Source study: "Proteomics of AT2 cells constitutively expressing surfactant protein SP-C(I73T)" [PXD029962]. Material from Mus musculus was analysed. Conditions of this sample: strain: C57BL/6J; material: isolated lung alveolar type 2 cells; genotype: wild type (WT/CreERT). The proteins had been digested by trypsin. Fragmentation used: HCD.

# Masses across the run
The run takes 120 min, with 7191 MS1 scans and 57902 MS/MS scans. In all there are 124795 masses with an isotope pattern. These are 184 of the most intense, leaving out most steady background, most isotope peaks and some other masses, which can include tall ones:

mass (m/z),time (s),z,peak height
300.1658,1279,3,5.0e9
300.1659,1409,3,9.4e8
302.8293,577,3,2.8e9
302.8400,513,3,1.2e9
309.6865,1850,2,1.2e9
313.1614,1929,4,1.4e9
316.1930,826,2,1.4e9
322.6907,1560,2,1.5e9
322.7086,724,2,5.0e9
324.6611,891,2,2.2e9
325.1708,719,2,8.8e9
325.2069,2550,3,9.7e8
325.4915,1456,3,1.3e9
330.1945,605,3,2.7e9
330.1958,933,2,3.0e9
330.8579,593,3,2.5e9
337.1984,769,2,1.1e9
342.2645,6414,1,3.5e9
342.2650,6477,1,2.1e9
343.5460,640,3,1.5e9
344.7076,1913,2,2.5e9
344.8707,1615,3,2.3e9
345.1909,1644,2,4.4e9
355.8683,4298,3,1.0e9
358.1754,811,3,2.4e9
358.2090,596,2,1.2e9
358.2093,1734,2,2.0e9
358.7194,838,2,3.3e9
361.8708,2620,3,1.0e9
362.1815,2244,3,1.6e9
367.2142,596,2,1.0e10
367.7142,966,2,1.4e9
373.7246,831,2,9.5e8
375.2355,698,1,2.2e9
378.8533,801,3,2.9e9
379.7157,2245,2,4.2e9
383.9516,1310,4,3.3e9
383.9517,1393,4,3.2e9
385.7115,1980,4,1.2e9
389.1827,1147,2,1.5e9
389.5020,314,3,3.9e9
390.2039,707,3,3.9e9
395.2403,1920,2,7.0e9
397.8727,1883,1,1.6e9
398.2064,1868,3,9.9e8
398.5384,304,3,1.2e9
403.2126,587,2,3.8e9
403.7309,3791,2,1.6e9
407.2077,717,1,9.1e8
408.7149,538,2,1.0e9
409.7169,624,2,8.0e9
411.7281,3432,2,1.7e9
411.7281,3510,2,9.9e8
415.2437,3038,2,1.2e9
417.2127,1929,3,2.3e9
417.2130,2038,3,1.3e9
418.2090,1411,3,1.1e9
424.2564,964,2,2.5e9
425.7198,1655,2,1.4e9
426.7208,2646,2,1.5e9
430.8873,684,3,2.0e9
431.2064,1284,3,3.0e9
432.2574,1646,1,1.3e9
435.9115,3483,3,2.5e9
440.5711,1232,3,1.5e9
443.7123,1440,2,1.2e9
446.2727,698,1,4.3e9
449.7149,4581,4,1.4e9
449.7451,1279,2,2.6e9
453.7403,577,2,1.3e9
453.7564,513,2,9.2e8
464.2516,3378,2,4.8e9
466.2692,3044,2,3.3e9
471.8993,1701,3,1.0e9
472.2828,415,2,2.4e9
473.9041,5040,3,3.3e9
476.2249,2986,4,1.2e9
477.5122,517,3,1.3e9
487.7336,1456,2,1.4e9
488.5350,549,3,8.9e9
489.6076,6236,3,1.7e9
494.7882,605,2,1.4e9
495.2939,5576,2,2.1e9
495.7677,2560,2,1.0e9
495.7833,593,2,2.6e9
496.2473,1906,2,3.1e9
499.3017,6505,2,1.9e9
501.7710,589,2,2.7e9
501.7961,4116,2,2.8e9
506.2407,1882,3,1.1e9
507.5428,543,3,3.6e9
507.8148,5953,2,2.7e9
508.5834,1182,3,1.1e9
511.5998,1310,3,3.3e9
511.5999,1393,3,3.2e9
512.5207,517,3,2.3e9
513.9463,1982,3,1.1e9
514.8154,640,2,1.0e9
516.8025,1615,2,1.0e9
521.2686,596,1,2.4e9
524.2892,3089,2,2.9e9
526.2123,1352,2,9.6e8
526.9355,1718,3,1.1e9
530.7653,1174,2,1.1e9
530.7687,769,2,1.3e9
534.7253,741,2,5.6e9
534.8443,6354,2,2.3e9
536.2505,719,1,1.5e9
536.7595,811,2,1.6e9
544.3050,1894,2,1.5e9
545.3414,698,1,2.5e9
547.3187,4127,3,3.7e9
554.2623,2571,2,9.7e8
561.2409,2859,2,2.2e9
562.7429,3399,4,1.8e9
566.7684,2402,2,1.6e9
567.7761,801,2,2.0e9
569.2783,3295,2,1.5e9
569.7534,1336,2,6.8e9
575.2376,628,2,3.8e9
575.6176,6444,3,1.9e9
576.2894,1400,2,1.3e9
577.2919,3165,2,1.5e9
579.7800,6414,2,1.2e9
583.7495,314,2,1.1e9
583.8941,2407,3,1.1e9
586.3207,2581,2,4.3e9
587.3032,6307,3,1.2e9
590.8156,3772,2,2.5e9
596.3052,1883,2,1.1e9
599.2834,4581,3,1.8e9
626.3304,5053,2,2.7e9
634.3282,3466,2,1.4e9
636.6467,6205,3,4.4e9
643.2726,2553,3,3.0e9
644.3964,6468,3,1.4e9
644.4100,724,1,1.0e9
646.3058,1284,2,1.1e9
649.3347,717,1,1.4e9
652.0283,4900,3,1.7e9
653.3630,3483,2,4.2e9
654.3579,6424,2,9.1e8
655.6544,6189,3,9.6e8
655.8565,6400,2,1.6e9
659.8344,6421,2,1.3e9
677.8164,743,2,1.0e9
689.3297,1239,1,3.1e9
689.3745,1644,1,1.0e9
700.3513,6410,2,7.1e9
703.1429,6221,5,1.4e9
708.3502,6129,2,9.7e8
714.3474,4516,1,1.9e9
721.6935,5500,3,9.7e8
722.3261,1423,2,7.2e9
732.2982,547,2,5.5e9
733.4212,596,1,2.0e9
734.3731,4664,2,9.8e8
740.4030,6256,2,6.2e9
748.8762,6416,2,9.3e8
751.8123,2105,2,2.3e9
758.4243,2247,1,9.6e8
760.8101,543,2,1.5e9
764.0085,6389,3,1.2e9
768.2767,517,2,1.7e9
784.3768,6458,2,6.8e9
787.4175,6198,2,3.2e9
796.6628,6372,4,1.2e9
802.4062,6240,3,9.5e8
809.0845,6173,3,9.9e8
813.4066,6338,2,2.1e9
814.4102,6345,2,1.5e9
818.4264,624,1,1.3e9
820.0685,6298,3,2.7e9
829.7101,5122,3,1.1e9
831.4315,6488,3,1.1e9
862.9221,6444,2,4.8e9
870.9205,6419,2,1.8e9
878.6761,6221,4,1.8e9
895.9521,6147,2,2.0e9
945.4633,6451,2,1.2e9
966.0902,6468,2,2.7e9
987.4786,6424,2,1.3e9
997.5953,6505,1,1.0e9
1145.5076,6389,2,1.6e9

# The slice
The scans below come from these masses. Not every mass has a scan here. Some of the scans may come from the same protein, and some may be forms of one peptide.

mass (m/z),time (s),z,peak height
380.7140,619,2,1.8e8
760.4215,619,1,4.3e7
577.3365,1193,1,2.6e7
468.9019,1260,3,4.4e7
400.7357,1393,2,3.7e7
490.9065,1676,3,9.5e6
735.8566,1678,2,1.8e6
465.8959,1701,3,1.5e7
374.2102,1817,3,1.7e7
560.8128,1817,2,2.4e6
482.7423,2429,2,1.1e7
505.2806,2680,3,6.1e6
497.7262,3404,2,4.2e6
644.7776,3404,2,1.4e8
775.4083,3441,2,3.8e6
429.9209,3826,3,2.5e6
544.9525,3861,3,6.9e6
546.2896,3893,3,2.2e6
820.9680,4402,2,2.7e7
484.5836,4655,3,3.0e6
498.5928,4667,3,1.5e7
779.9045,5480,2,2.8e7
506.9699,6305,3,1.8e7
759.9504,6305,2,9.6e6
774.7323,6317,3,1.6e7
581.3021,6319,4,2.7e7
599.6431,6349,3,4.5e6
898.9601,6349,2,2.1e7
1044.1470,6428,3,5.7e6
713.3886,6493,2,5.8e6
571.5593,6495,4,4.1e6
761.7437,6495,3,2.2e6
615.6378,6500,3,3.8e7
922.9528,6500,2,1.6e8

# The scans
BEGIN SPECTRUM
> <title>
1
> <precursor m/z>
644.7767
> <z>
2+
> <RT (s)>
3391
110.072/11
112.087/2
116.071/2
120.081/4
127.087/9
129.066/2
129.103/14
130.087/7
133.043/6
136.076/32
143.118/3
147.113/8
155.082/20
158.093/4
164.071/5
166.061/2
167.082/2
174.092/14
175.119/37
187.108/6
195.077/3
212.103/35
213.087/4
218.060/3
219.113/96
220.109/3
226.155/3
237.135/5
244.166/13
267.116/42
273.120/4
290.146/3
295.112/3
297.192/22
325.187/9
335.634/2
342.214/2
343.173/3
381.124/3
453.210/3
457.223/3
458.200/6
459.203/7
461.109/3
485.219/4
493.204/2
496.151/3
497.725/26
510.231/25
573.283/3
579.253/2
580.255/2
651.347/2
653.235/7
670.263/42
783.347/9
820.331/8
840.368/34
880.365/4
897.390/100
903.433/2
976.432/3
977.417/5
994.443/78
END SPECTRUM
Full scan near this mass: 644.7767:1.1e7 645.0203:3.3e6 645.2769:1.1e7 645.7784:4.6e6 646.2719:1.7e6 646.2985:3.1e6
Labelled peaks:
175.119	y1 +R
290.146	y2 +D
453.210	y3 +Y
510.231	y4 +G
670.263	y5 +C[Carbamidomethyl]
335.634	y5 2+
783.347	y6 +L
840.368	y7 +G
897.390	y8 +G
994.443	y9 +P
497.725	y9 2+
295.112	b2 +YM
158.093	y1-NH3
273.120	y2-NH3
493.204	y4-NH3
653.235	y5-NH3
880.365	y8-NH3
976.432	y9-H2O
977.417	y9-NH3
267.116	a2
127.087	internal-PG-CO
155.082	internal-PG
212.103	internal-PGG
218.060	internal-C[Carbamidomethyl]G
325.187	internal-PGGL
381.124	internal-C[Carbamidomethyl]GY
485.219	internal-PGGLC[Carbamidomethyl]
496.151	internal-C[Carbamidomethyl]GYD
112.087	immonium R-NH3
133.043	immonium C(cam)
136.076	immonium Y
Best match: YMPGGLC[Carbamidomethyl]GYDR
Confidence in the match: firm
Also possible: none close
From: SEC14-like 3 (S. cerevisiae) (Sec14l3, Q5SQ27)

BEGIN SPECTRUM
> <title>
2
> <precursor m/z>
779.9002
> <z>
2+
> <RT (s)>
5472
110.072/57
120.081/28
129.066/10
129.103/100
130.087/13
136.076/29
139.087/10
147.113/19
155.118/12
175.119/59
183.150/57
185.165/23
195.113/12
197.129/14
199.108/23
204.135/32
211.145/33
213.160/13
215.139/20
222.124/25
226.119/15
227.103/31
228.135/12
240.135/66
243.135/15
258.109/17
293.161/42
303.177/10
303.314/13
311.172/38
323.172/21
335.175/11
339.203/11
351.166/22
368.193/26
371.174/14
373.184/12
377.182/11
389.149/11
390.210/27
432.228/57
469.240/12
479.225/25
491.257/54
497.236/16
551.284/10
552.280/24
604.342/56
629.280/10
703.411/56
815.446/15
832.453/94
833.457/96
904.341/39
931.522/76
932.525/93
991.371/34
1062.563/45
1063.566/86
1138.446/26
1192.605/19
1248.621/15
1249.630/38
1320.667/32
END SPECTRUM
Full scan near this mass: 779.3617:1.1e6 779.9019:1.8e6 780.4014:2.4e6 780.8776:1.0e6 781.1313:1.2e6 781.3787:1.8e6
Labelled peaks:
175.119	y1 +R
303.177	y2 +Q
390.210	y3 +S
491.257	y4 +T
604.342	y5 +L
703.411	y6 +V
832.453	y7 +E
931.522	y8 +V
1062.563	y9 +M
1248.621	y11 +GE
240.135	b2 +[Gln->pyro-Glu]-QK
311.172	b3 +A
368.193	b4 +G
497.236	b5 +E
373.184	y3-NH3
222.124	b2-H2O
293.161	b3-H2O
351.166	b4-NH3
479.225	b5-H2O
469.240	a5
258.109	internal-AGE
389.149	internal-AGEM
833.457	y7 iso1
Best match: [Gln->pyro-Glu]-QKAGEMVEVLTSQR
Confidence in the match: firm
Also possible: none close
From: SEC14-like 3 (S. cerevisiae) (Sec14l3, Q5SQ27)

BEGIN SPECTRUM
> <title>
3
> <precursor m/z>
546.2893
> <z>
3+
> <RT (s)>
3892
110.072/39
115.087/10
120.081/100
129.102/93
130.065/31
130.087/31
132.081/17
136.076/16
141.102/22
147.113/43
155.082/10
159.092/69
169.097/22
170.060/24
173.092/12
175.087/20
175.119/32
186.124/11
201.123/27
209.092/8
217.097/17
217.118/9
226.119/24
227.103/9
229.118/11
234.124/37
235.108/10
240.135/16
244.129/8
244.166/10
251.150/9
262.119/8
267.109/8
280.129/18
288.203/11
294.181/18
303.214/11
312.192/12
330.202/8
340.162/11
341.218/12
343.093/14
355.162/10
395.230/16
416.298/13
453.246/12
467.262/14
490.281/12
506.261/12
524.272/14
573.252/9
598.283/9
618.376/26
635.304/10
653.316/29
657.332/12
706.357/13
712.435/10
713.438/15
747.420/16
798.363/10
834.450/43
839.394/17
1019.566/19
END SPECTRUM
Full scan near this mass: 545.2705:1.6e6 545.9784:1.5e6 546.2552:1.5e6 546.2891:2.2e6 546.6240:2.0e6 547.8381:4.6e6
Labelled peaks:
147.113	y1 +K
303.214	y2 +R
416.298	y3 +L
618.376	y5 +AM
747.420	y6 +E
834.450	y7 +S
1019.566	y8 +K[Carbamidomethyl]
262.119	b2 +NF
129.102	y1-H2O
130.087	y1-NH3
234.124	a2
120.081	immonium F
Best match: NFDLQK[Carbamidomethyl]SEAMLRK
Confidence in the match: good
Also possible: none close
From: SEC14-like 3 (S. cerevisiae) (Sec14l3, Q5SQ27)

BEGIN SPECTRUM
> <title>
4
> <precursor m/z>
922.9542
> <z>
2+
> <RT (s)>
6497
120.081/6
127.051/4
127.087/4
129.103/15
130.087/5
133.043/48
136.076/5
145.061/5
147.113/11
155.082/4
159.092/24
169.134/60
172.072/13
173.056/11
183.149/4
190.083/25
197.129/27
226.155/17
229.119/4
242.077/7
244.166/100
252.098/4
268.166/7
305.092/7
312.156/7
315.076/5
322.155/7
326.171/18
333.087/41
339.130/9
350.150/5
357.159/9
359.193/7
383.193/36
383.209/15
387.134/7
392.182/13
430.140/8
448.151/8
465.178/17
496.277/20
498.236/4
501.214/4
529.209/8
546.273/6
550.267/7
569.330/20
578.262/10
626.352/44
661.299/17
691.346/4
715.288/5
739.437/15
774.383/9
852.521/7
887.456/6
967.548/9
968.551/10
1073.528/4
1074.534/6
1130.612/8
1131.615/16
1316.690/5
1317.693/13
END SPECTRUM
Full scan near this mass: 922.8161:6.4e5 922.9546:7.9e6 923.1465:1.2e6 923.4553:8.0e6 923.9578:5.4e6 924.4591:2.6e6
Labelled peaks:
147.113	y1 +K
244.166	y2 +P
359.193	y3 +D
569.330	y5 +PL
626.352	y6 +G
739.437	y7 +I
852.521	y8 +I
967.548	y9 +D
1130.612	y10 +Y
1316.690	y11 +W
173.056	b2 +DG
333.087	b3 +C[Carbamidomethyl]
430.140	b4 +P
529.209	b5 +V
715.288	b6 +W
129.103	y1-H2O
130.087	y1-NH3
226.155	y2-H2O
315.076	b3-H2O
145.061	a2
305.092	a3
501.214	a5
268.166	internal-IGP
326.171	internal-PLD
357.159	internal-C[Carbamidomethyl]PV
383.193	internal-GPLD
383.209	internal-PVW
392.182	internal-YDI
465.178	internal-WYD
546.273	internal-PVWY
578.262	internal-WYDI
661.299	internal-PVWYD
774.383	internal-PVWYDI
133.043	immonium C(cam)
136.076	immonium Y
159.092	immonium W
968.551	y9 iso1
Best match: DGC[Carbamidomethyl]PVWYDIIGPLDPK
Confidence in the match: firm
Also possible: none close
From: SEC14-like 3 (S. cerevisiae) (Sec14l3, Q5SQ27)

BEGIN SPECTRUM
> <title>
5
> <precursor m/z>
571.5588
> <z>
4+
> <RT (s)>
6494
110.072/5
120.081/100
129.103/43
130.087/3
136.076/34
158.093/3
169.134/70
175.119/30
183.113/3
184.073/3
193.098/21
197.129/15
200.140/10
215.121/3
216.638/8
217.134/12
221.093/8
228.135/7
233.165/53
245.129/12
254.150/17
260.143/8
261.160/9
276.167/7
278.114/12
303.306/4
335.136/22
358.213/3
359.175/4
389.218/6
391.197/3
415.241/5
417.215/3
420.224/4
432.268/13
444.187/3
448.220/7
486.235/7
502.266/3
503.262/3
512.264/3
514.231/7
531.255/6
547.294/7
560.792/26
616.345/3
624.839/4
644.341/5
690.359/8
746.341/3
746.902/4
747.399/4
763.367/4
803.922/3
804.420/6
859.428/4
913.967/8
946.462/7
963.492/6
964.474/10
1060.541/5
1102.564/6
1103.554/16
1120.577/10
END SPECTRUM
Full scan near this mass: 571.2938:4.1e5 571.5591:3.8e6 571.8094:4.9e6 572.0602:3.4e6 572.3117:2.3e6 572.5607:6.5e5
Labelled peaks:
175.119	y1 +R
432.268	y3 +TR
216.638	y3 2+
547.294	y4 +D
763.367	y6 +SE
512.264	y8 2+ +FL
1120.577	y9 +P
560.792	y9 2+
624.839	y10 2+ +K
690.359	y11 2+ +M
746.902	y12 2+ +L
803.922	y13 2+ +N
913.967	y15 2+ +GY
963.492	y16 2+ +V
261.160	b2 +LF
358.213	b3 +P
158.093	y1-NH3
415.241	y3-NH3
746.341	y6-NH3
859.428	y7-NH3
503.262	y8-H2O 2+
1102.564	y9-H2O
1103.554	y9-NH3
233.165	a2
169.134	internal-PV-CO
193.098	internal-GY-CO
197.129	internal-PV
200.140	internal-NL-CO
217.134	internal-FP-CO
221.093	internal-GY
228.135	internal-NL
245.129	internal-FP
254.150	internal-PVG
260.143	internal-MK
278.114	internal-YN
335.136	internal-GYN
359.175	internal-NLM
391.197	internal-YNL
417.215	internal-PVGY
448.220	internal-GYNL
531.255	internal-PVGYN
644.341	internal-PVGYNL
120.081	immonium F
136.076	immonium Y
747.399	y12 2+ iso1
804.420	y13 2+ iso1
Best match: LFPVGYNLMKPFLSEDTRR
Confidence in the match: firm
Also possible: none close
From: SEC14-like 3 (S. cerevisiae) (Sec14l3, Q5SQ27)

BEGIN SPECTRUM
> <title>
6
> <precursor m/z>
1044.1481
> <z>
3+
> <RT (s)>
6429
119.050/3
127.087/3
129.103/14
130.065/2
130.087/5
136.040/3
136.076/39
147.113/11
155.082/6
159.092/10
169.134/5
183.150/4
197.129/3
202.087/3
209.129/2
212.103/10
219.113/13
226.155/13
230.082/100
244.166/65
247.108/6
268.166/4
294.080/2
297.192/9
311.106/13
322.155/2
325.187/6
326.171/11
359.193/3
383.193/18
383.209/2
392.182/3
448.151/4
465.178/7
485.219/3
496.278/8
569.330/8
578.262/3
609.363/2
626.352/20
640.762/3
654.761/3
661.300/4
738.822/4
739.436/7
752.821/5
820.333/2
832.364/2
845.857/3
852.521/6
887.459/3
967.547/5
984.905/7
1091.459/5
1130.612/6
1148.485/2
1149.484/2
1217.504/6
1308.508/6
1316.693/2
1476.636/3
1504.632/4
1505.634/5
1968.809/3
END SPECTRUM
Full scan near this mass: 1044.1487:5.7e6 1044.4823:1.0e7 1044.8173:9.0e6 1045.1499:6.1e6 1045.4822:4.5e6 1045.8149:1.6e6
Compared with scan 4, this peptide measures about 1285.53 Da heavier. The peaks in common include scan 4's y3, y5, y6, y7, y8, y9, y10 and y11.
Labelled peaks:
147.113	y1 +K
244.166	y2 +P
359.193	y3 +D
569.330	y5 +PL
626.352	y6 +G
739.436	y7 +I
852.521	y8 +I
967.547	y9 +D
1130.612	y10 +Y
1316.693	y11 +W
311.106	b2 +YM[Oxidation]
465.178	b4 +PG
129.103	y1-H2O
130.087	y1-NH3
226.155	y2-H2O
247.108	b2-CH4SO
212.103	internal-PGG
268.166	internal-IGP
325.187	internal-PGGL
326.171	internal-PLD
383.193	internal-GPLD
383.209	internal-PVW
392.182	internal-YDI
485.219	internal-PGGLC[Carbamidomethyl]
578.262	internal-WYDI
661.300	internal-PVWYD
136.076	immonium Y
159.092	immonium W
Best match: YM[Oxidation]PGGLC[Carbamidomethyl]GYDRDGC[Carbamidomethyl]PVWYDIIGPLDPK
Confidence in the match: good
Also possible: none close
From: SEC14-like 3 (S. cerevisiae) (Sec14l3, Q5SQ27)

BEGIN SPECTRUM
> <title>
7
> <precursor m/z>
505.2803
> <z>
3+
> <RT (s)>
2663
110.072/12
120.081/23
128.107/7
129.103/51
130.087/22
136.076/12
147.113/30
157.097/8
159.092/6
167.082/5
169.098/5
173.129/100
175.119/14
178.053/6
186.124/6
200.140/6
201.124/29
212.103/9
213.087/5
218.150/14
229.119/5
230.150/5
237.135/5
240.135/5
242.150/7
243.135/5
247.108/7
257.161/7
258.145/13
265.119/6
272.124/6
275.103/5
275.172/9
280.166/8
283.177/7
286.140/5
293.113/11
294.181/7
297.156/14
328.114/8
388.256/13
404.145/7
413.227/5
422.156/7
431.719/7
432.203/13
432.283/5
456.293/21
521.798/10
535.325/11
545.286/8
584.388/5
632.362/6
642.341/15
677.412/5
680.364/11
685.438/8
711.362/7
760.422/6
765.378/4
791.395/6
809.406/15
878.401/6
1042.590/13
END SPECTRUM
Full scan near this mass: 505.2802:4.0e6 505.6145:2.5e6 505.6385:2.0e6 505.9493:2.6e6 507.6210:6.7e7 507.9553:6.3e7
Labelled peaks:
147.113	y1 +K
218.150	y2 +A
432.283	y4 +TL
632.362	y6 +AE
760.422	y7 +Q
1042.590	y9 +PK[Carbamidomethyl]
521.798	y9 2+
157.097	b2 +VG
272.124	b3 +D
130.087	y1-NH3
200.140	y2-H2O
201.124	y2-NH3
129.103	a2
286.140	internal-GDL
Best match: VGDLSPK[Carbamidomethyl]QAETLAK
Confidence in the match: fair
Also possible: none close
From: SEC14-like 3 (S. cerevisiae) (Sec14l3, Q5SQ27), if the peptide is right

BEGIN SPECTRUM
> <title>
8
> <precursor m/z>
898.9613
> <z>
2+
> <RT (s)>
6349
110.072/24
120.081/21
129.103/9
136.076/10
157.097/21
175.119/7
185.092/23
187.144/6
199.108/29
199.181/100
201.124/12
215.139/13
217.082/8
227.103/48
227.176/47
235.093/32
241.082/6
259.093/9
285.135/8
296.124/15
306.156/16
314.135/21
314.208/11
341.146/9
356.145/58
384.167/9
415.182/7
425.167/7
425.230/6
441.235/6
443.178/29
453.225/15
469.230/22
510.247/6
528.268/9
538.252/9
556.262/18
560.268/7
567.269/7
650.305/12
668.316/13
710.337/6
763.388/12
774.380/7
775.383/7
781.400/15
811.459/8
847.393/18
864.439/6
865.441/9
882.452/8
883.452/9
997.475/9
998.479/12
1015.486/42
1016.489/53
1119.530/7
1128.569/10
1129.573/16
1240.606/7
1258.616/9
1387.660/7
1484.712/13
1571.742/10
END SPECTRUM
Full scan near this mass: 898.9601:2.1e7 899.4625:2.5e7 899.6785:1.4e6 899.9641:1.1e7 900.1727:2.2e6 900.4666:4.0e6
Labelled peaks:
235.093	y2 +TD
710.337	y7
847.393	y8 +H
1015.486	y10 +PA
1128.569	y11 +L
227.176	b2 +LI
314.208	b3 +S
217.082	y2-H2O
997.475	y10-H2O
199.181	a2
296.124	internal-SPE-H2O
306.156	internal-PAH
314.135	internal-SPE
356.145	internal-PEE
443.178	internal-SPEE
453.225	internal-PAHF
469.230	internal-PEEL
510.247	internal-PAHFG
567.269	internal-PAHFGG
110.072	immonium H
120.081	immonium F
1016.489	y10 iso1
Best match: LISPEELPAHFGGTLTD
Confidence in the match: good
Also possible: none close
From: SEC14-like 3 (S. cerevisiae) (Sec14l3, Q5SQ27)

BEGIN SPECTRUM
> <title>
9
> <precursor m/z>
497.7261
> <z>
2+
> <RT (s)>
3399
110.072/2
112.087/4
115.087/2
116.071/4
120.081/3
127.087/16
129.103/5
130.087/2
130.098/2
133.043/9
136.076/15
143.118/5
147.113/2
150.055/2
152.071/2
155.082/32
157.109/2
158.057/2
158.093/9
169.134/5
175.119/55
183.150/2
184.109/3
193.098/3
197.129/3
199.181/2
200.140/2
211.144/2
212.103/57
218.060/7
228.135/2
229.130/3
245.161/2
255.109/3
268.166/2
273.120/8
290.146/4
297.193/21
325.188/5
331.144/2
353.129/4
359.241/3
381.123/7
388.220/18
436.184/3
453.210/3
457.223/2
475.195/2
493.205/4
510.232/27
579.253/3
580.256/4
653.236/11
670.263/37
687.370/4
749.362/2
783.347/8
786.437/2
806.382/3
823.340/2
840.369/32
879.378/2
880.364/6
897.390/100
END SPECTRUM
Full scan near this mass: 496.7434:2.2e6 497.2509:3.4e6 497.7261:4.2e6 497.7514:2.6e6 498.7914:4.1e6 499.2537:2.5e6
Against scan 1, this peptide measures about 294.10 Da lighter. The two peak together, so the shorter may have broken off the longer in the ion source. The peaks in common include that scan's y1, y2, y3, y4, y5, y6, y7 and y8.
Labelled peaks:
175.119	y1 +R
290.146	y2 +D
453.210	y3 +Y
510.232	y4 +G
670.263	y5 +C[Carbamidomethyl]
783.347	y6 +L
840.369	y7 +G
897.390	y8 +G
155.082	b2 +PG
212.103	b3 +G
325.188	b4 +L
157.109	y1-H2O
158.093	y1-NH3
273.120	y2-NH3
436.184	y3-NH3
493.205	y4-NH3
653.236	y5-NH3
823.340	y7-NH3
879.378	y8-H2O
880.364	y8-NH3
127.087	a2
184.109	a3
297.193	a4
218.060	internal-C[Carbamidomethyl]G
228.135	internal-GGL
331.144	internal-GLC[Carbamidomethyl]
381.123	internal-C[Carbamidomethyl]GY
112.087	immonium R-NH3
133.043	immonium C(cam)
136.076	immonium Y
Best match: PGGLC[Carbamidomethyl]GYDR
Confidence in the match: firm
Also possible: none close
From: SEC14-like 3 (S. cerevisiae) (Sec14l3, Q5SQ27)

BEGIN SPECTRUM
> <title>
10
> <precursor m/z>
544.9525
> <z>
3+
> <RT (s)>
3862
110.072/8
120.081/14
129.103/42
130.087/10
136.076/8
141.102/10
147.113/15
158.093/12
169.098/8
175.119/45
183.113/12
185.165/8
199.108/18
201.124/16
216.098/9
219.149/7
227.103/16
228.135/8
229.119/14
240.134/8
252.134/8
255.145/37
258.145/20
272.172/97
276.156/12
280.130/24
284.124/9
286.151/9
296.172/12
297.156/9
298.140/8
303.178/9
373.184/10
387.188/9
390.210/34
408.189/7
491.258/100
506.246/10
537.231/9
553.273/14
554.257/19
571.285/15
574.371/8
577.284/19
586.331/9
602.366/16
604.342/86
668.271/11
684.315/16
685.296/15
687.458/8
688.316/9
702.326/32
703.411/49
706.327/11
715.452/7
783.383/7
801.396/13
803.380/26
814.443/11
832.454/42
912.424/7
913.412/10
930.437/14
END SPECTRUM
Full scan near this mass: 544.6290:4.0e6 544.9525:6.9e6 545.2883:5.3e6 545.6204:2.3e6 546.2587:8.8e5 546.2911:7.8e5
Labelled peaks:
175.119	y1 +R
303.178	y2 +Q
390.210	y3 +S
491.258	y4 +T
604.342	y5 +L
703.411	y6 +V
832.454	y7 +E
571.285	b5
702.326	b6 +M
801.396	b7 +V
930.437	b8 +E
158.093	y1-NH3
286.151	y2-NH3
373.184	y3-NH3
586.331	y5-H2O
814.443	y7-H2O
296.172	b2-H2O
297.156	b2-NH3
553.273	b5-H2O
554.257	b5-NH3
684.315	b6-H2O
685.296	b6-NH3
783.383	b7-H2O
912.424	b8-H2O
913.412	b8-NH3
506.246	b9-H2O 2+
201.124	internal-VE-CO
216.098	internal-SQ
229.119	internal-VE
Best match: QK[Carbamidomethyl]AGEMVEVLTSQR
Confidence in the match: tentative
Also possible: [Carbamidomethyl]-QKAGEMVEVLTSQR (speculative)
These differ only in where the modification sits.
From: SEC14-like 3 (S. cerevisiae) (Sec14l3, Q5SQ27), if the peptide is right

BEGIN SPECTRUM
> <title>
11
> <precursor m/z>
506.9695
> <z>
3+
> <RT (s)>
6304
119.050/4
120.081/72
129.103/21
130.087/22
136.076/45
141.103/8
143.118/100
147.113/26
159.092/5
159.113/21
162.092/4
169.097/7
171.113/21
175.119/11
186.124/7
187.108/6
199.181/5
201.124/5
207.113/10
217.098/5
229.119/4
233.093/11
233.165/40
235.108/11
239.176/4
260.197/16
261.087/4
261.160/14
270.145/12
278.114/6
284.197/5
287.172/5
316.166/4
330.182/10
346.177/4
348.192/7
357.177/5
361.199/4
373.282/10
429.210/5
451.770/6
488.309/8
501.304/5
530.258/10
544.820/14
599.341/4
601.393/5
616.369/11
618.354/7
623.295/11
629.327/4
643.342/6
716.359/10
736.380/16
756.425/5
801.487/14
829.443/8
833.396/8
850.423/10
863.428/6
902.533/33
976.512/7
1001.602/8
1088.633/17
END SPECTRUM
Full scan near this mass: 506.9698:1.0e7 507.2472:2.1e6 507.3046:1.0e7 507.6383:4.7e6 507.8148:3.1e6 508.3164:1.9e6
Labelled peaks:
147.113	y1 +K
260.197	y2 +L
373.282	y3 +L
488.309	y4 +D
616.369	y5 +Q
801.487	y6 +K[Carbamidomethyl]
902.533	y7 +T
451.770	y7 2+
1001.602	y8 +V
501.304	y8 2+
1088.633	y9 +S
544.820	y9 2+
618.354	y10 2+ +F
171.113	b2 +GL
284.197	b3 +L
129.103	y1-H2O
130.087	y1-NH3
599.341	y5-NH3
143.118	a2
159.113	internal-SV-CO
169.097	internal-SV-H2O
187.108	internal-SV
201.124	internal-VT
207.113	internal-FS-CO
217.098	internal-FS-H2O
229.119	internal-DL
233.165	internal-LF-CO
235.108	internal-FS
261.160	internal-LF
287.172	internal-TK[Carbamidomethyl]
330.182	internal-LFS-H2O
348.192	internal-LFS
357.177	internal-QDL
429.210	internal-K[Carbamidomethyl]QD
530.258	internal-TK[Carbamidomethyl]QD
120.081	immonium F
Best match: GLLFSVTK[Carbamidomethyl]QDLLK
Confidence in the match: good
Also possible: none close
From: SEC14-like 3 (S. cerevisiae) (Sec14l3, Q5SQ27)

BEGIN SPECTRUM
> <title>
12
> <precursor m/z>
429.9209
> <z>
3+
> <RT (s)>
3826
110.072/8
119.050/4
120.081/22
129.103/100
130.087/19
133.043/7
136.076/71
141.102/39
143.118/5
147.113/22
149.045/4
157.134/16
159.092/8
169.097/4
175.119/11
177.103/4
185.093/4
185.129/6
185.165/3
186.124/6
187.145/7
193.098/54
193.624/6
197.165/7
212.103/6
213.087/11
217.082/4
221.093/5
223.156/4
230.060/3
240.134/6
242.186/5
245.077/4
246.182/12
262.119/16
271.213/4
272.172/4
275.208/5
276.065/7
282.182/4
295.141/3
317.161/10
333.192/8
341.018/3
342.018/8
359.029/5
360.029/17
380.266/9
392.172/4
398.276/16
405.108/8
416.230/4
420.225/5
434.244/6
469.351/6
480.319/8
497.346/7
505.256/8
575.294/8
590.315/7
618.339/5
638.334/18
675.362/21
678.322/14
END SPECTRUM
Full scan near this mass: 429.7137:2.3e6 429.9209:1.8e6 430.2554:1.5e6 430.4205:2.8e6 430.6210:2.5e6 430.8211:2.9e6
Labelled peaks:
147.113	y1 +K
333.192	y2 +W
420.225	y3 +S
678.322	y6 +GSN
398.276	b3 +K[Carbamidomethyl]IV
497.346	b4 +V
129.103	y1-H2O
130.087	y1-NH3
282.182	b2-NH3
141.102	b2-H2O 2+
380.266	b3-H2O
480.319	b4-NH3
271.213	a2
469.351	a4
159.092	immonium W
Best match: K[Carbamidomethyl]IVVLGSNSWK
Confidence in the match: tentative
Also possible: [Carbamidomethyl]-KIVVLGSNSWK (speculative)
These differ only in where the modification sits.
From: SEC14-like 3 (S. cerevisiae) (Sec14l3, Q5SQ27), if the peptide is right

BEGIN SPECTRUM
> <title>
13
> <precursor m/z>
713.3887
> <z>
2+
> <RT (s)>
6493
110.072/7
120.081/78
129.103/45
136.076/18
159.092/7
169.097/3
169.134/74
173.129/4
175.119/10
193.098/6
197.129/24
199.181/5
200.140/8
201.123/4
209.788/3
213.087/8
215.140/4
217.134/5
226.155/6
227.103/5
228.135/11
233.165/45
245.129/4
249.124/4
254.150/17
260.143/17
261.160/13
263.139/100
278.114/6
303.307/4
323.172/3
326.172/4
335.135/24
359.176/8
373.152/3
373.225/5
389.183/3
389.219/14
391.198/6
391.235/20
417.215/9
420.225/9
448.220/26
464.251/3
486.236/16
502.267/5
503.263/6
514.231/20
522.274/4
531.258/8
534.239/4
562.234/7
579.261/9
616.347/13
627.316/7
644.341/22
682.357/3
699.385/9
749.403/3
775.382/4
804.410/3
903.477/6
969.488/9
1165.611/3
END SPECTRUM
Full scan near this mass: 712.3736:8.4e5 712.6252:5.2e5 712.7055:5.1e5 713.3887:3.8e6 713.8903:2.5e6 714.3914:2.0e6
Labelled peaks:
263.139	y2 +PF
391.235	y3 +K
522.274	y4 +M
749.403	y6 +NL
969.488	y8 +GY
1165.611	y10 +PV
261.160	b2 +LF
245.129	y2-H2O
373.225	y3-H2O
448.220	y7-NH3 2+
233.165	a2
254.150	internal-PVG
335.135	internal-GYN
359.176	internal-NLM
391.198	internal-YNL
417.215	internal-PVGY
531.258	internal-PVGYN
644.341	internal-PVGYNL
120.081	immonium F
136.076	immonium Y
Best match: LFPVGYNLMKPF
Confidence in the match: firm
Also possible: none close
From: SEC14-like 3 (S. cerevisiae) (Sec14l3, Q5SQ27)

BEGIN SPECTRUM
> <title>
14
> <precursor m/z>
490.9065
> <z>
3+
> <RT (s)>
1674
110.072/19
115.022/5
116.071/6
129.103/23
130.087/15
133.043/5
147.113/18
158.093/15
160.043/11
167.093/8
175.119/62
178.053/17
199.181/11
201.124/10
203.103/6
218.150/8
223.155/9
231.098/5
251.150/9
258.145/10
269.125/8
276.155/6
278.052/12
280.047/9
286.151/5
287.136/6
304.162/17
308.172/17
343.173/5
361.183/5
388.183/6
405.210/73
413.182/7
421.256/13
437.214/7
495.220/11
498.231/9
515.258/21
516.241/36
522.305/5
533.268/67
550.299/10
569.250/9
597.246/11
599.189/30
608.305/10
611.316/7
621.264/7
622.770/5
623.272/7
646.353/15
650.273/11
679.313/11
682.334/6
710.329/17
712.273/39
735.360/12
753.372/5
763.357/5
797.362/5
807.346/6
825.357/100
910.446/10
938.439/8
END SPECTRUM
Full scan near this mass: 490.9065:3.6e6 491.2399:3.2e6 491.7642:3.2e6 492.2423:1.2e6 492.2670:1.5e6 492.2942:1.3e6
Labelled peaks:
175.119	y1 +R
304.162	y2 +E
405.210	y3 +T
533.268	y4 +Q
646.353	y5 +L
622.770	y9 2+
679.313	y10 2+ +L
421.256	b3 +ILH[Carbamidomethyl]
550.299	b4 +E
710.329	b5 +C[Carbamidomethyl]
825.357	b6 +D
413.182	b6 2+
938.439	b7 +L
158.093	y1-NH3
286.151	y2-H2O
287.136	y2-NH3
388.183	y3-NH3
515.258	y4-H2O
516.241	y4-NH3
807.346	b6-H2O
199.181	a2
522.305	a4
682.334	a5
797.362	a6
910.446	a7
203.103	internal-TE-CO
231.098	internal-TE
308.172	internal-LH[Carbamidomethyl]
437.214	internal-LH[Carbamidomethyl]E
597.246	internal-LH[Carbamidomethyl]EC[Carbamidomethyl]
599.189	internal-H[Carbamidomethyl]EC[Carbamidomethyl]D
110.072	immonium H
133.043	immonium C(cam)
623.272	y9 2+ iso1
Best match: ILH[Carbamidomethyl]EC[Carbamidomethyl]DLQTER
Confidence in the match: good
Also possible: none close
From: SEC14-like 3 (S. cerevisiae) (Sec14l3, Q5SQ27)

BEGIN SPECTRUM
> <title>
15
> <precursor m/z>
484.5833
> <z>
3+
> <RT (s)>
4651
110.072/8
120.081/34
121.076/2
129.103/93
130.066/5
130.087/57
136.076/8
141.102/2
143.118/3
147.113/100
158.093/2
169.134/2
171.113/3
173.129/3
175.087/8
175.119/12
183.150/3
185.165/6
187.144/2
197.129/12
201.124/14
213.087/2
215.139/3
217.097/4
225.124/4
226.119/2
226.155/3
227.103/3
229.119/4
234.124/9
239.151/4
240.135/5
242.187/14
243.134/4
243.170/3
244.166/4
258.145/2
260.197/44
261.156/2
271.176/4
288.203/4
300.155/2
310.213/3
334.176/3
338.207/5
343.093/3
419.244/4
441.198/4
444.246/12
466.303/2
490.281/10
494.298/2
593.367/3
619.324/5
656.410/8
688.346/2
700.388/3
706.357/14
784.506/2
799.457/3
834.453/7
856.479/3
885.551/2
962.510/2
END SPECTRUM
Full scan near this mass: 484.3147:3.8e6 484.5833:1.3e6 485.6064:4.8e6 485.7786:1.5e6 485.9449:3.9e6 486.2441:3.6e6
Labelled peaks:
175.119	y1 +R
288.203	y2 +L
419.244	y3 +M
490.281	y4 +A
619.324	y5 +E
706.357	y6 +S
834.453	y7 +K
962.510	y8 +Q
158.093	y1-NH3
271.176	y2-NH3
688.346	y6-H2O
234.124	a2
120.081	immonium F
Best match: NFDLQKSEAMLR
Confidence in the match: firm
Also possible: none close
From: SEC14-like 3 (S. cerevisiae) (Sec14l3, Q5SQ27)

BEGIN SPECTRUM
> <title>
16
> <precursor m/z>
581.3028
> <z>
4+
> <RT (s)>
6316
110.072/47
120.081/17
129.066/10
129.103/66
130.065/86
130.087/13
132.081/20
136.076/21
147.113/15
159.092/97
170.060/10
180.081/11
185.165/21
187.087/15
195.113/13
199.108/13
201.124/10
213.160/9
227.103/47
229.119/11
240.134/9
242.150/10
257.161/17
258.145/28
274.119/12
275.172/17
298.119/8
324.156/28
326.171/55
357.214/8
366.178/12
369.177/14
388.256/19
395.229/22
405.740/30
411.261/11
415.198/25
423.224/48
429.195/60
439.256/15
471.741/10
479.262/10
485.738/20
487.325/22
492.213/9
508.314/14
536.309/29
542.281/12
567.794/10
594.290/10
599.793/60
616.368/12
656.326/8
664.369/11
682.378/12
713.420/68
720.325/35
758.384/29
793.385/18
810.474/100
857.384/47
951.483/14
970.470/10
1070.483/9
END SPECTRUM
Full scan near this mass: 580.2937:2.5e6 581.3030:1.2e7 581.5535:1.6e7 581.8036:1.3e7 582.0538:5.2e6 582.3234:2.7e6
Labelled peaks:
147.113	y1 +K
275.172	y2 +Q
388.256	y3 +I
487.325	y4 +V
616.368	y5 +E
713.420	y6 +P
357.214	y6 2+
810.474	y7 +P
405.740	y7 2+
492.213	b4
720.325	b6 +ID
857.384	b7 +H
429.195	b7 2+
970.470	b8 +I
485.738	b8 2+
542.281	b9 2+ +L
599.793	b10 2+ +D
129.103	y1-H2O
130.087	y1-NH3
257.161	y2-H2O
258.145	y2-NH3
656.326	b6-CH4SO
793.385	b7-CH4SO
185.165	internal-VI-CO
195.113	internal-PP
199.108	internal-PE-CO
201.124	internal-DI-CO
213.160	internal-VI
227.103	internal-PE
229.119	internal-DI
242.150	internal-IQ
324.156	internal-PPE
326.171	internal-PEV
366.178	internal-IDH
415.198	internal-LDW
423.224	internal-PPEV
439.256	internal-PEVI
479.262	internal-IDHI
536.309	internal-PPEVI
664.369	internal-PPEVIQ
110.072	immonium H
159.092	immonium W
Best match: KTM[Oxidation]DIDHILDWQPPEVIQK
Confidence in the match: firm
Also possible: none close
From: SEC14-like 3 (S. cerevisiae) (Sec14l3, Q5SQ27)

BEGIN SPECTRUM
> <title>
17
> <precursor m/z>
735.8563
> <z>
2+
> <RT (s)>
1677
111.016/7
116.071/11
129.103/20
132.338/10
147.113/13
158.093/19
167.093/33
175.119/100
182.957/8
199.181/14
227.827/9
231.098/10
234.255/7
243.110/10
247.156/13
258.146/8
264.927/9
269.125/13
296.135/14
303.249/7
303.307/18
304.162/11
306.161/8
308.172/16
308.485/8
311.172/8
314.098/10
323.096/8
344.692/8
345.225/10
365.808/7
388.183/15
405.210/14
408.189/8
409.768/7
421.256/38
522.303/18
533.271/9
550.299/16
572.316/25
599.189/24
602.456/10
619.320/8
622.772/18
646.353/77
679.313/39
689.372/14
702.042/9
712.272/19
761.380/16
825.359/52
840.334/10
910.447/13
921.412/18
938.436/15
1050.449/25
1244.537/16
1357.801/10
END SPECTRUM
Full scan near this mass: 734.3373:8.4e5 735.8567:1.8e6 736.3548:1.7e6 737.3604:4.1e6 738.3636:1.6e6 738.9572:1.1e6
The same neutral mass as scan 14, at another charge and at about the same time. The peaks in common include scan 14's b7, y1, y2, y3, y4, y5, y9 2+ and y10 2+.
Labelled peaks:
175.119	y1 +R
304.162	y2 +E
405.210	y3 +T
533.271	y4 +Q
646.353	y5 +L
761.380	y6 +D
921.412	y7 +C[Carbamidomethyl]
1050.449	y8 +E
1244.537	y9 +H[Carbamidomethyl]
622.772	y9 2+
679.313	y10 2+ +L
421.256	b3 +ILH[Carbamidomethyl]
550.299	b4 +E
825.359	b6 +C[Carbamidomethyl]D
938.436	b7 +L
158.093	y1-NH3
388.183	y3-NH3
199.181	a2
522.303	a4
910.447	a7
231.098	internal-TE
308.172	internal-LH[Carbamidomethyl]
599.189	internal-H[Carbamidomethyl]EC[Carbamidomethyl]D
Best match: ILH[Carbamidomethyl]EC[Carbamidomethyl]DLQTER
Confidence in the match: good
Also possible: none close
From: SEC14-like 3 (S. cerevisiae) (Sec14l3, Q5SQ27)

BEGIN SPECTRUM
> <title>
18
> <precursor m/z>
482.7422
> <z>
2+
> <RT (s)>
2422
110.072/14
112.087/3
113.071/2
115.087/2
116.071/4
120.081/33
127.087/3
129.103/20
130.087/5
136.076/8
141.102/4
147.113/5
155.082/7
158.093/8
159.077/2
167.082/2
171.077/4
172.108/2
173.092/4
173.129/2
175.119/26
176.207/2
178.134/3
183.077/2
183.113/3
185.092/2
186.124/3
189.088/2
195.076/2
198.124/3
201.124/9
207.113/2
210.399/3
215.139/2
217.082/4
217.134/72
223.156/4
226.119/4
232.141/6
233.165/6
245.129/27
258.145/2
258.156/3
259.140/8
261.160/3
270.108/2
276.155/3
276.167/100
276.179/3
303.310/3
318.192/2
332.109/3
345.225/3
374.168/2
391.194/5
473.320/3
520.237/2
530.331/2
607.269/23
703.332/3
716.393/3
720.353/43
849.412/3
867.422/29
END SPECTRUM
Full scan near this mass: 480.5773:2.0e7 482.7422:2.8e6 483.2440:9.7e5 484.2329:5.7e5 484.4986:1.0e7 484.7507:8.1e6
Labelled peaks:
175.119	y1 +R
276.167	y2 +T
391.194	y3 +D
520.237	y4 +E
607.269	y5 +S
720.353	y6 +L
867.422	y7 +F
245.129	b2 +PF
158.093	y1-NH3
258.156	y2-H2O
259.140	y2-NH3
374.168	y3-NH3
703.332	y6-NH3
849.412	y7-H2O
217.134	a2
173.129	internal-LS-CO
183.113	internal-LS-H2O
189.088	internal-SE-CO
201.124	internal-LS
217.082	internal-SE
233.165	internal-FL-CO
261.160	internal-FL
332.109	internal-SED
112.087	immonium R-NH3
120.081	immonium F
Best match: PFLSEDTR
Confidence in the match: firm
Also possible: none close
From: SEC14-like 3 (S. cerevisiae) (Sec14l3, Q5SQ27)

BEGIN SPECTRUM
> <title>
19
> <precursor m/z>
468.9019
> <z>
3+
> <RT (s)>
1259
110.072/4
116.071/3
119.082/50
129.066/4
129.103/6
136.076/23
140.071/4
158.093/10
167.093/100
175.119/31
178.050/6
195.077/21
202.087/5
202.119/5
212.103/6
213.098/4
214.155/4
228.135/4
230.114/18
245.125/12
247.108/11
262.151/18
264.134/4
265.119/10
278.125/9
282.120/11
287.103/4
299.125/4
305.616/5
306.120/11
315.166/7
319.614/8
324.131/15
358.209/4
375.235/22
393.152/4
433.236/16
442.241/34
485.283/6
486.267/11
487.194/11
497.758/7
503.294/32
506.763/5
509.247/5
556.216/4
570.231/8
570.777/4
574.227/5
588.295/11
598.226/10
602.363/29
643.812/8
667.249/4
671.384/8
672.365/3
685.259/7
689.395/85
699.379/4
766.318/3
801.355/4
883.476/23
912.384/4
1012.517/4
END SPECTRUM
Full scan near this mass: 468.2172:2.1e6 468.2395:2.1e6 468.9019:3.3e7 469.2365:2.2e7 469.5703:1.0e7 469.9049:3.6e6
Labelled peaks:
175.119	y1 +R
262.151	y2 +S
375.235	y3 +I
503.294	y4 +Q
602.363	y5 +V
689.395	y6 +S
883.476	y7 +H[Carbamidomethyl]
442.241	y7 2+
1012.517	y8 +E
506.763	y8 2+
588.295	y9 2+ +Y
230.114	b2 +TQ
158.093	y1-NH3
245.125	y2-NH3
358.209	y3-NH3
485.283	y4-H2O
486.267	y4-NH3
671.384	y6-H2O
672.365	y6-NH3
433.236	y7-H2O 2+
497.758	y8-H2O 2+
643.812	y10-NH3 2+
212.103	b2-H2O
202.119	a2
228.135	internal-VQ
282.120	internal-H[Carbamidomethyl]S
306.120	internal-EH[Carbamidomethyl]-H2O
315.166	internal-SVQ
324.131	internal-EH[Carbamidomethyl]
487.194	internal-YEH[Carbamidomethyl]
509.247	internal-H[Carbamidomethyl]SVQ
574.227	internal-YEH[Carbamidomethyl]S
110.072	immonium H
136.076	immonium Y
Best match: TQYEH[Carbamidomethyl]SVQISR
Confidence in the match: good
Also possible: none close
From: SEC14-like 3 (S. cerevisiae) (Sec14l3, Q5SQ27)

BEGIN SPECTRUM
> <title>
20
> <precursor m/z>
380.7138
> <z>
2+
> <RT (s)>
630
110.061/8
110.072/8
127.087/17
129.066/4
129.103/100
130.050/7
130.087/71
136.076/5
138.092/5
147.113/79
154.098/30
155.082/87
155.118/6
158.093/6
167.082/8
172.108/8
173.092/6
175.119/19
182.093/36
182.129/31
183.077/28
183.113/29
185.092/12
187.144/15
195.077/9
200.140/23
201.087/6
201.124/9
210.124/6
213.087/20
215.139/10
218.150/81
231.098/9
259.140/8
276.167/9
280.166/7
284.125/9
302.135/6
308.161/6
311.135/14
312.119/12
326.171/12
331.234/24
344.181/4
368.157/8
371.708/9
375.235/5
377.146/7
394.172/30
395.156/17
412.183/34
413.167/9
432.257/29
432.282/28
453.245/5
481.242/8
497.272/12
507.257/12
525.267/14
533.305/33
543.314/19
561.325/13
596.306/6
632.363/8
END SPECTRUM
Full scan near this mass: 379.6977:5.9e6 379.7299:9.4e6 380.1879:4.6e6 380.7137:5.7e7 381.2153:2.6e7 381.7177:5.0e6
Labelled peaks:
147.113	y1 +K
218.150	y2 +A
331.234	y3 +L
432.282	y4 +T
561.325	y5 +E
632.363	y6 +A
129.103	y1-H2O
130.087	y1-NH3
200.140	y2-H2O
201.124	y2-NH3
543.314	y5-H2O
182.093	b2-H2O
183.077	b2-NH3
311.135	b3-H2O
312.119	b3-NH3
412.183	b4-H2O
413.167	b4-NH3
525.267	b5-H2O
596.306	b6-H2O
172.108	a2
371.708	p-H2O 2+
173.092	internal-AE-CO
187.144	internal-TL-CO
201.087	internal-AE
213.087	internal-ET-H2O
215.139	internal-TL
231.098	internal-ET
284.125	internal-AET-H2O
302.135	internal-AET
326.171	internal-ETL-H2O
344.181	internal-ETL
Best match: QAETLAK
Confidence in the match: firm
Also possible: none close
From: SEC14-like 3 (S. cerevisiae) (Sec14l3, Q5SQ27)

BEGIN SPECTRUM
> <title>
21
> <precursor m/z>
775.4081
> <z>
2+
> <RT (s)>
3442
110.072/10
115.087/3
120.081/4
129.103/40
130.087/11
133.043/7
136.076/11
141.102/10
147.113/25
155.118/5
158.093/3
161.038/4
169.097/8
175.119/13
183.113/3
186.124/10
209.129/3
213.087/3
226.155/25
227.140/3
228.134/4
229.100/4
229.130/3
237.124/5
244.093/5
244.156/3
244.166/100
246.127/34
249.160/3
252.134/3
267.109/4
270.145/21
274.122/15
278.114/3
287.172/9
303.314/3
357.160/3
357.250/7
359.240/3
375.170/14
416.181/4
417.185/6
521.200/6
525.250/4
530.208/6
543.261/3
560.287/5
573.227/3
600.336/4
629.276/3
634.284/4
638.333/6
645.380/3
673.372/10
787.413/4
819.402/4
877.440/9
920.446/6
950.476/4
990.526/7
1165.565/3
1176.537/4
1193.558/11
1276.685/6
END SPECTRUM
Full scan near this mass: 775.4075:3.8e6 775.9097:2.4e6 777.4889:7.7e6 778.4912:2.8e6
Labelled peaks:
147.113	y1 +K
244.166	y2 +P
357.250	y3 +I
600.336	y6 +GGE
877.440	y8 +NY
990.526	y9 +I
1276.685	y11 +TK[Carbamidomethyl]
274.122	b2 +C[Carbamidomethyl]L
375.170	b3 +T
560.287	b4 +K[Carbamidomethyl]
673.372	b5 +I
787.413	b6 +N
950.476	b7 +Y
1193.558	b10 +GGE
129.103	y1-H2O
130.087	y1-NH3
226.155	y2-H2O
227.140	y2-NH3
357.160	b3-H2O
543.261	b4-NH3
1176.537	b10-NH3
133.043	a1
246.127	a2
645.380	a5
1165.565	a10
228.134	internal-IN
244.093	internal-GGE
278.114	internal-NY
287.172	internal-TK[Carbamidomethyl]
136.076	immonium Y
Best match: C[Carbamidomethyl]LTK[Carbamidomethyl]INYGGEIPK
Confidence in the match: good
Also possible: none close
From: SEC14-like 3 (S. cerevisiae) (Sec14l3, Q5SQ27)

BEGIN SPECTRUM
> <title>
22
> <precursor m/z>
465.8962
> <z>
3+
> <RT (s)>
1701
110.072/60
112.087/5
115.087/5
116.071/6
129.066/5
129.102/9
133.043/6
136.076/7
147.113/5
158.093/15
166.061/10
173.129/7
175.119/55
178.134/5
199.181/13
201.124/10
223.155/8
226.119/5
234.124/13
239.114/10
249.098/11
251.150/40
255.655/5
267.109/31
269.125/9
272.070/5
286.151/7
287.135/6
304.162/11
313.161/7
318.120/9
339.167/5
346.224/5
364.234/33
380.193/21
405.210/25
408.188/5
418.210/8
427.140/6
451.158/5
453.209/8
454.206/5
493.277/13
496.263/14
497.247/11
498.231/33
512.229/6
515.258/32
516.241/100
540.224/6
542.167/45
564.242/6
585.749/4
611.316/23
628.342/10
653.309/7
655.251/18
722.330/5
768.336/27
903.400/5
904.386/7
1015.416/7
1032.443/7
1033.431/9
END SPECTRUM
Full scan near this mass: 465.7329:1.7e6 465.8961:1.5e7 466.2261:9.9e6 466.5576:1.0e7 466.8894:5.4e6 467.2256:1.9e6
Labelled peaks:
175.119	y1 +R
304.162	y2 +E
515.258	y4 +QT[Dehydrated]
628.342	y5 +L
903.400	y7 +C[Carbamidomethyl]D
1032.443	y8 +E
364.234	b3 +ILH
493.277	b4 +E
653.309	b5 +C[Carbamidomethyl]
768.336	b6 +D
158.093	y1-NH3
286.151	y2-H2O
287.135	y2-NH3
497.247	y4-H2O
498.231	y4-NH3
611.316	y5-NH3
1015.416	y8-NH3
346.224	b3-H2O
199.181	a2
223.155	internal-LH-CO
239.114	internal-HE-CO
249.098	internal-HE-H2O
251.150	internal-LH
267.109	internal-HE
380.193	internal-LHE
427.140	internal-HEC[Carbamidomethyl]
540.224	internal-LHEC[Carbamidomethyl]
542.167	internal-HEC[Carbamidomethyl]D
110.072	immonium H
112.087	immonium R-NH3
133.043	immonium C(cam)
Best match: ILHEC[Carbamidomethyl]DLQT[Dehydrated]ER
Confidence in the match: speculative
Also possible: IHLEC[Carbamidomethyl]DLQT[Dehydrated]ER (speculative)
The order of two neighbouring residues is in doubt.
From: SEC14-like 3 (S. cerevisiae) (Sec14l3, Q5SQ27), if the peptide is right

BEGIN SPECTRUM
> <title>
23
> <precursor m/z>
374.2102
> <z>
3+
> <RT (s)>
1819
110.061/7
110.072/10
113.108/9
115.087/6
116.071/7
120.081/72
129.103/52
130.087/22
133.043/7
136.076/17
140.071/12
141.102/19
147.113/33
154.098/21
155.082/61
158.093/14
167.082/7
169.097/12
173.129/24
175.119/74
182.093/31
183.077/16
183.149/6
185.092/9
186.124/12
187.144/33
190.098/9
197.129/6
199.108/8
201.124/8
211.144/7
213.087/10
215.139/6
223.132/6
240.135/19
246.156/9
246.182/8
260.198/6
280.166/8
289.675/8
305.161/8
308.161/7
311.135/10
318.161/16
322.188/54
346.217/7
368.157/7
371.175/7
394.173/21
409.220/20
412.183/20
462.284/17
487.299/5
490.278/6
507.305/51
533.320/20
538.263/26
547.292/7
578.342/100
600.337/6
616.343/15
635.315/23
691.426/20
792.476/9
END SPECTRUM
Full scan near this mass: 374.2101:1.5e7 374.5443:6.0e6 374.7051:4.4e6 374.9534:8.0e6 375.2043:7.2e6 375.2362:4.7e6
Against scan 20, this peptide measures about 360.20 Da heavier. Moved by the same mass: that scan's y1 to 507.305 (y3 here), y2 to 578.342 (y4 here), y3 to 691.426 (y5 here), y4 to 792.476 (y6 here).
Labelled peaks:
175.119	y1 +R
322.188	y2 +F
507.305	y3 +K[Carbamidomethyl]
578.342	y4 +A
289.675	y4 2+
691.426	y5 +L
346.217	y5 2+
792.476	y6 +T
158.093	y1-NH3
305.161	y2-NH3
490.278	y3-NH3
182.093	b2-H2O
183.077	b2-NH3
311.135	b3-H2O
412.183	b4-H2O
187.144	internal-TL-CO
197.129	internal-TL-H2O
215.139	internal-TL
120.081	immonium F
Best match: QAETLAK[Carbamidomethyl]FR
Confidence in the match: good
Also possible: none close
From: SEC14-like 3 (S. cerevisiae) (Sec14l3, Q5SQ27)

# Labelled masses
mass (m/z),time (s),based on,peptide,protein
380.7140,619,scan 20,QAETLAK,Sec14l3
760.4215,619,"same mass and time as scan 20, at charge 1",QAETLAK,Sec14l3
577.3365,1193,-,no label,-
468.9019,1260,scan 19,TQYEH[Carbamidomethyl]SVQISR,Sec14l3
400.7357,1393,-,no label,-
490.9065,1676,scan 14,ILH[Carbamidomethyl]EC[Carbamidomethyl]DLQTER,Sec14l3
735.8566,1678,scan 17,ILH[Carbamidomethyl]EC[Carbamidomethyl]DLQTER,Sec14l3
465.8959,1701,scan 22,ILHEC[Carbamidomethyl]DLQT[Dehydrated]ER (only a guess),"Sec14l3, if the peptide is right"
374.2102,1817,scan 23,QAETLAK[Carbamidomethyl]FR,Sec14l3
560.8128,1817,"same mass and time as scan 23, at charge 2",QAETLAK[Carbamidomethyl]FR,Sec14l3
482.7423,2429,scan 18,PFLSEDTR,Sec14l3
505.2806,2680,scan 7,VGDLSPK[Carbamidomethyl]QAETLAK (uncertain),"Sec14l3, if the peptide is right"
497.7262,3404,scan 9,PGGLC[Carbamidomethyl]GYDR,Sec14l3
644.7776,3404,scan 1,YMPGGLC[Carbamidomethyl]GYDR,Sec14l3
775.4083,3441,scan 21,C[Carbamidomethyl]LTK[Carbamidomethyl]INYGGEIPK,Sec14l3
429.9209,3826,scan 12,K[Carbamidomethyl]IVVLGSNSWK (only a guess),"Sec14l3, if the peptide is right"
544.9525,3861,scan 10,QK[Carbamidomethyl]AGEMVEVLTSQR (only a guess),"Sec14l3, if the peptide is right"
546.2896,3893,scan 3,NFDLQK[Carbamidomethyl]SEAMLRK,Sec14l3
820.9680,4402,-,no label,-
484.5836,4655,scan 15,NFDLQKSEAMLR,Sec14l3
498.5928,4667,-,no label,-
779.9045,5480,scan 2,[Gln->pyro-Glu]-QKAGEMVEVLTSQR,Sec14l3
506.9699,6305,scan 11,GLLFSVTK[Carbamidomethyl]QDLLK,Sec14l3
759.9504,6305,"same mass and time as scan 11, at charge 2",GLLFSVTK[Carbamidomethyl]QDLLK,Sec14l3
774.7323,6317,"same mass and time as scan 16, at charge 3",KTM[Oxidation]DIDHILDWQPPEVIQK,Sec14l3
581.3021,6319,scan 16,KTM[Oxidation]DIDHILDWQPPEVIQK,Sec14l3
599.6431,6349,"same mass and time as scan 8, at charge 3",LISPEELPAHFGGTLTD,Sec14l3
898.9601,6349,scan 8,LISPEELPAHFGGTLTD,Sec14l3
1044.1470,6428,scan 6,YM[Oxidation]PGGLC[Carbamidomethyl]GYDRDGC[Carbamidomethyl]PVWYDIIGPLDPK,Sec14l3
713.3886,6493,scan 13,LFPVGYNLMKPF,Sec14l3
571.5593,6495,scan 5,LFPVGYNLMKPFLSEDTRR,Sec14l3
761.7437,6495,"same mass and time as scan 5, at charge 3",LFPVGYNLMKPFLSEDTRR,Sec14l3
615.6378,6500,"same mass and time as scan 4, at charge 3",DGC[Carbamidomethyl]PVWYDIIGPLDPK,Sec14l3
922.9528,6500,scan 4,DGC[Carbamidomethyl]PVWYDIIGPLDPK,Sec14l3

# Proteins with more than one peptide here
- Scans 1, 2, 3, 4, 5, 6, 8, 9, 11, 13, 14, 15, 16, 17, 18, 19, 20, 21 and 23: 18 peptides of SEC14-like 3 (S. cerevisiae) (Sec14l3, Q5SQ27). These scans cover residues 12-20, 46-58, 64-122, 131-141, 197-215, 232-248, 255-267, 277-287 and 329-342 of its 401 residues. Scans 7, 10, 12 and 22 may belong here too.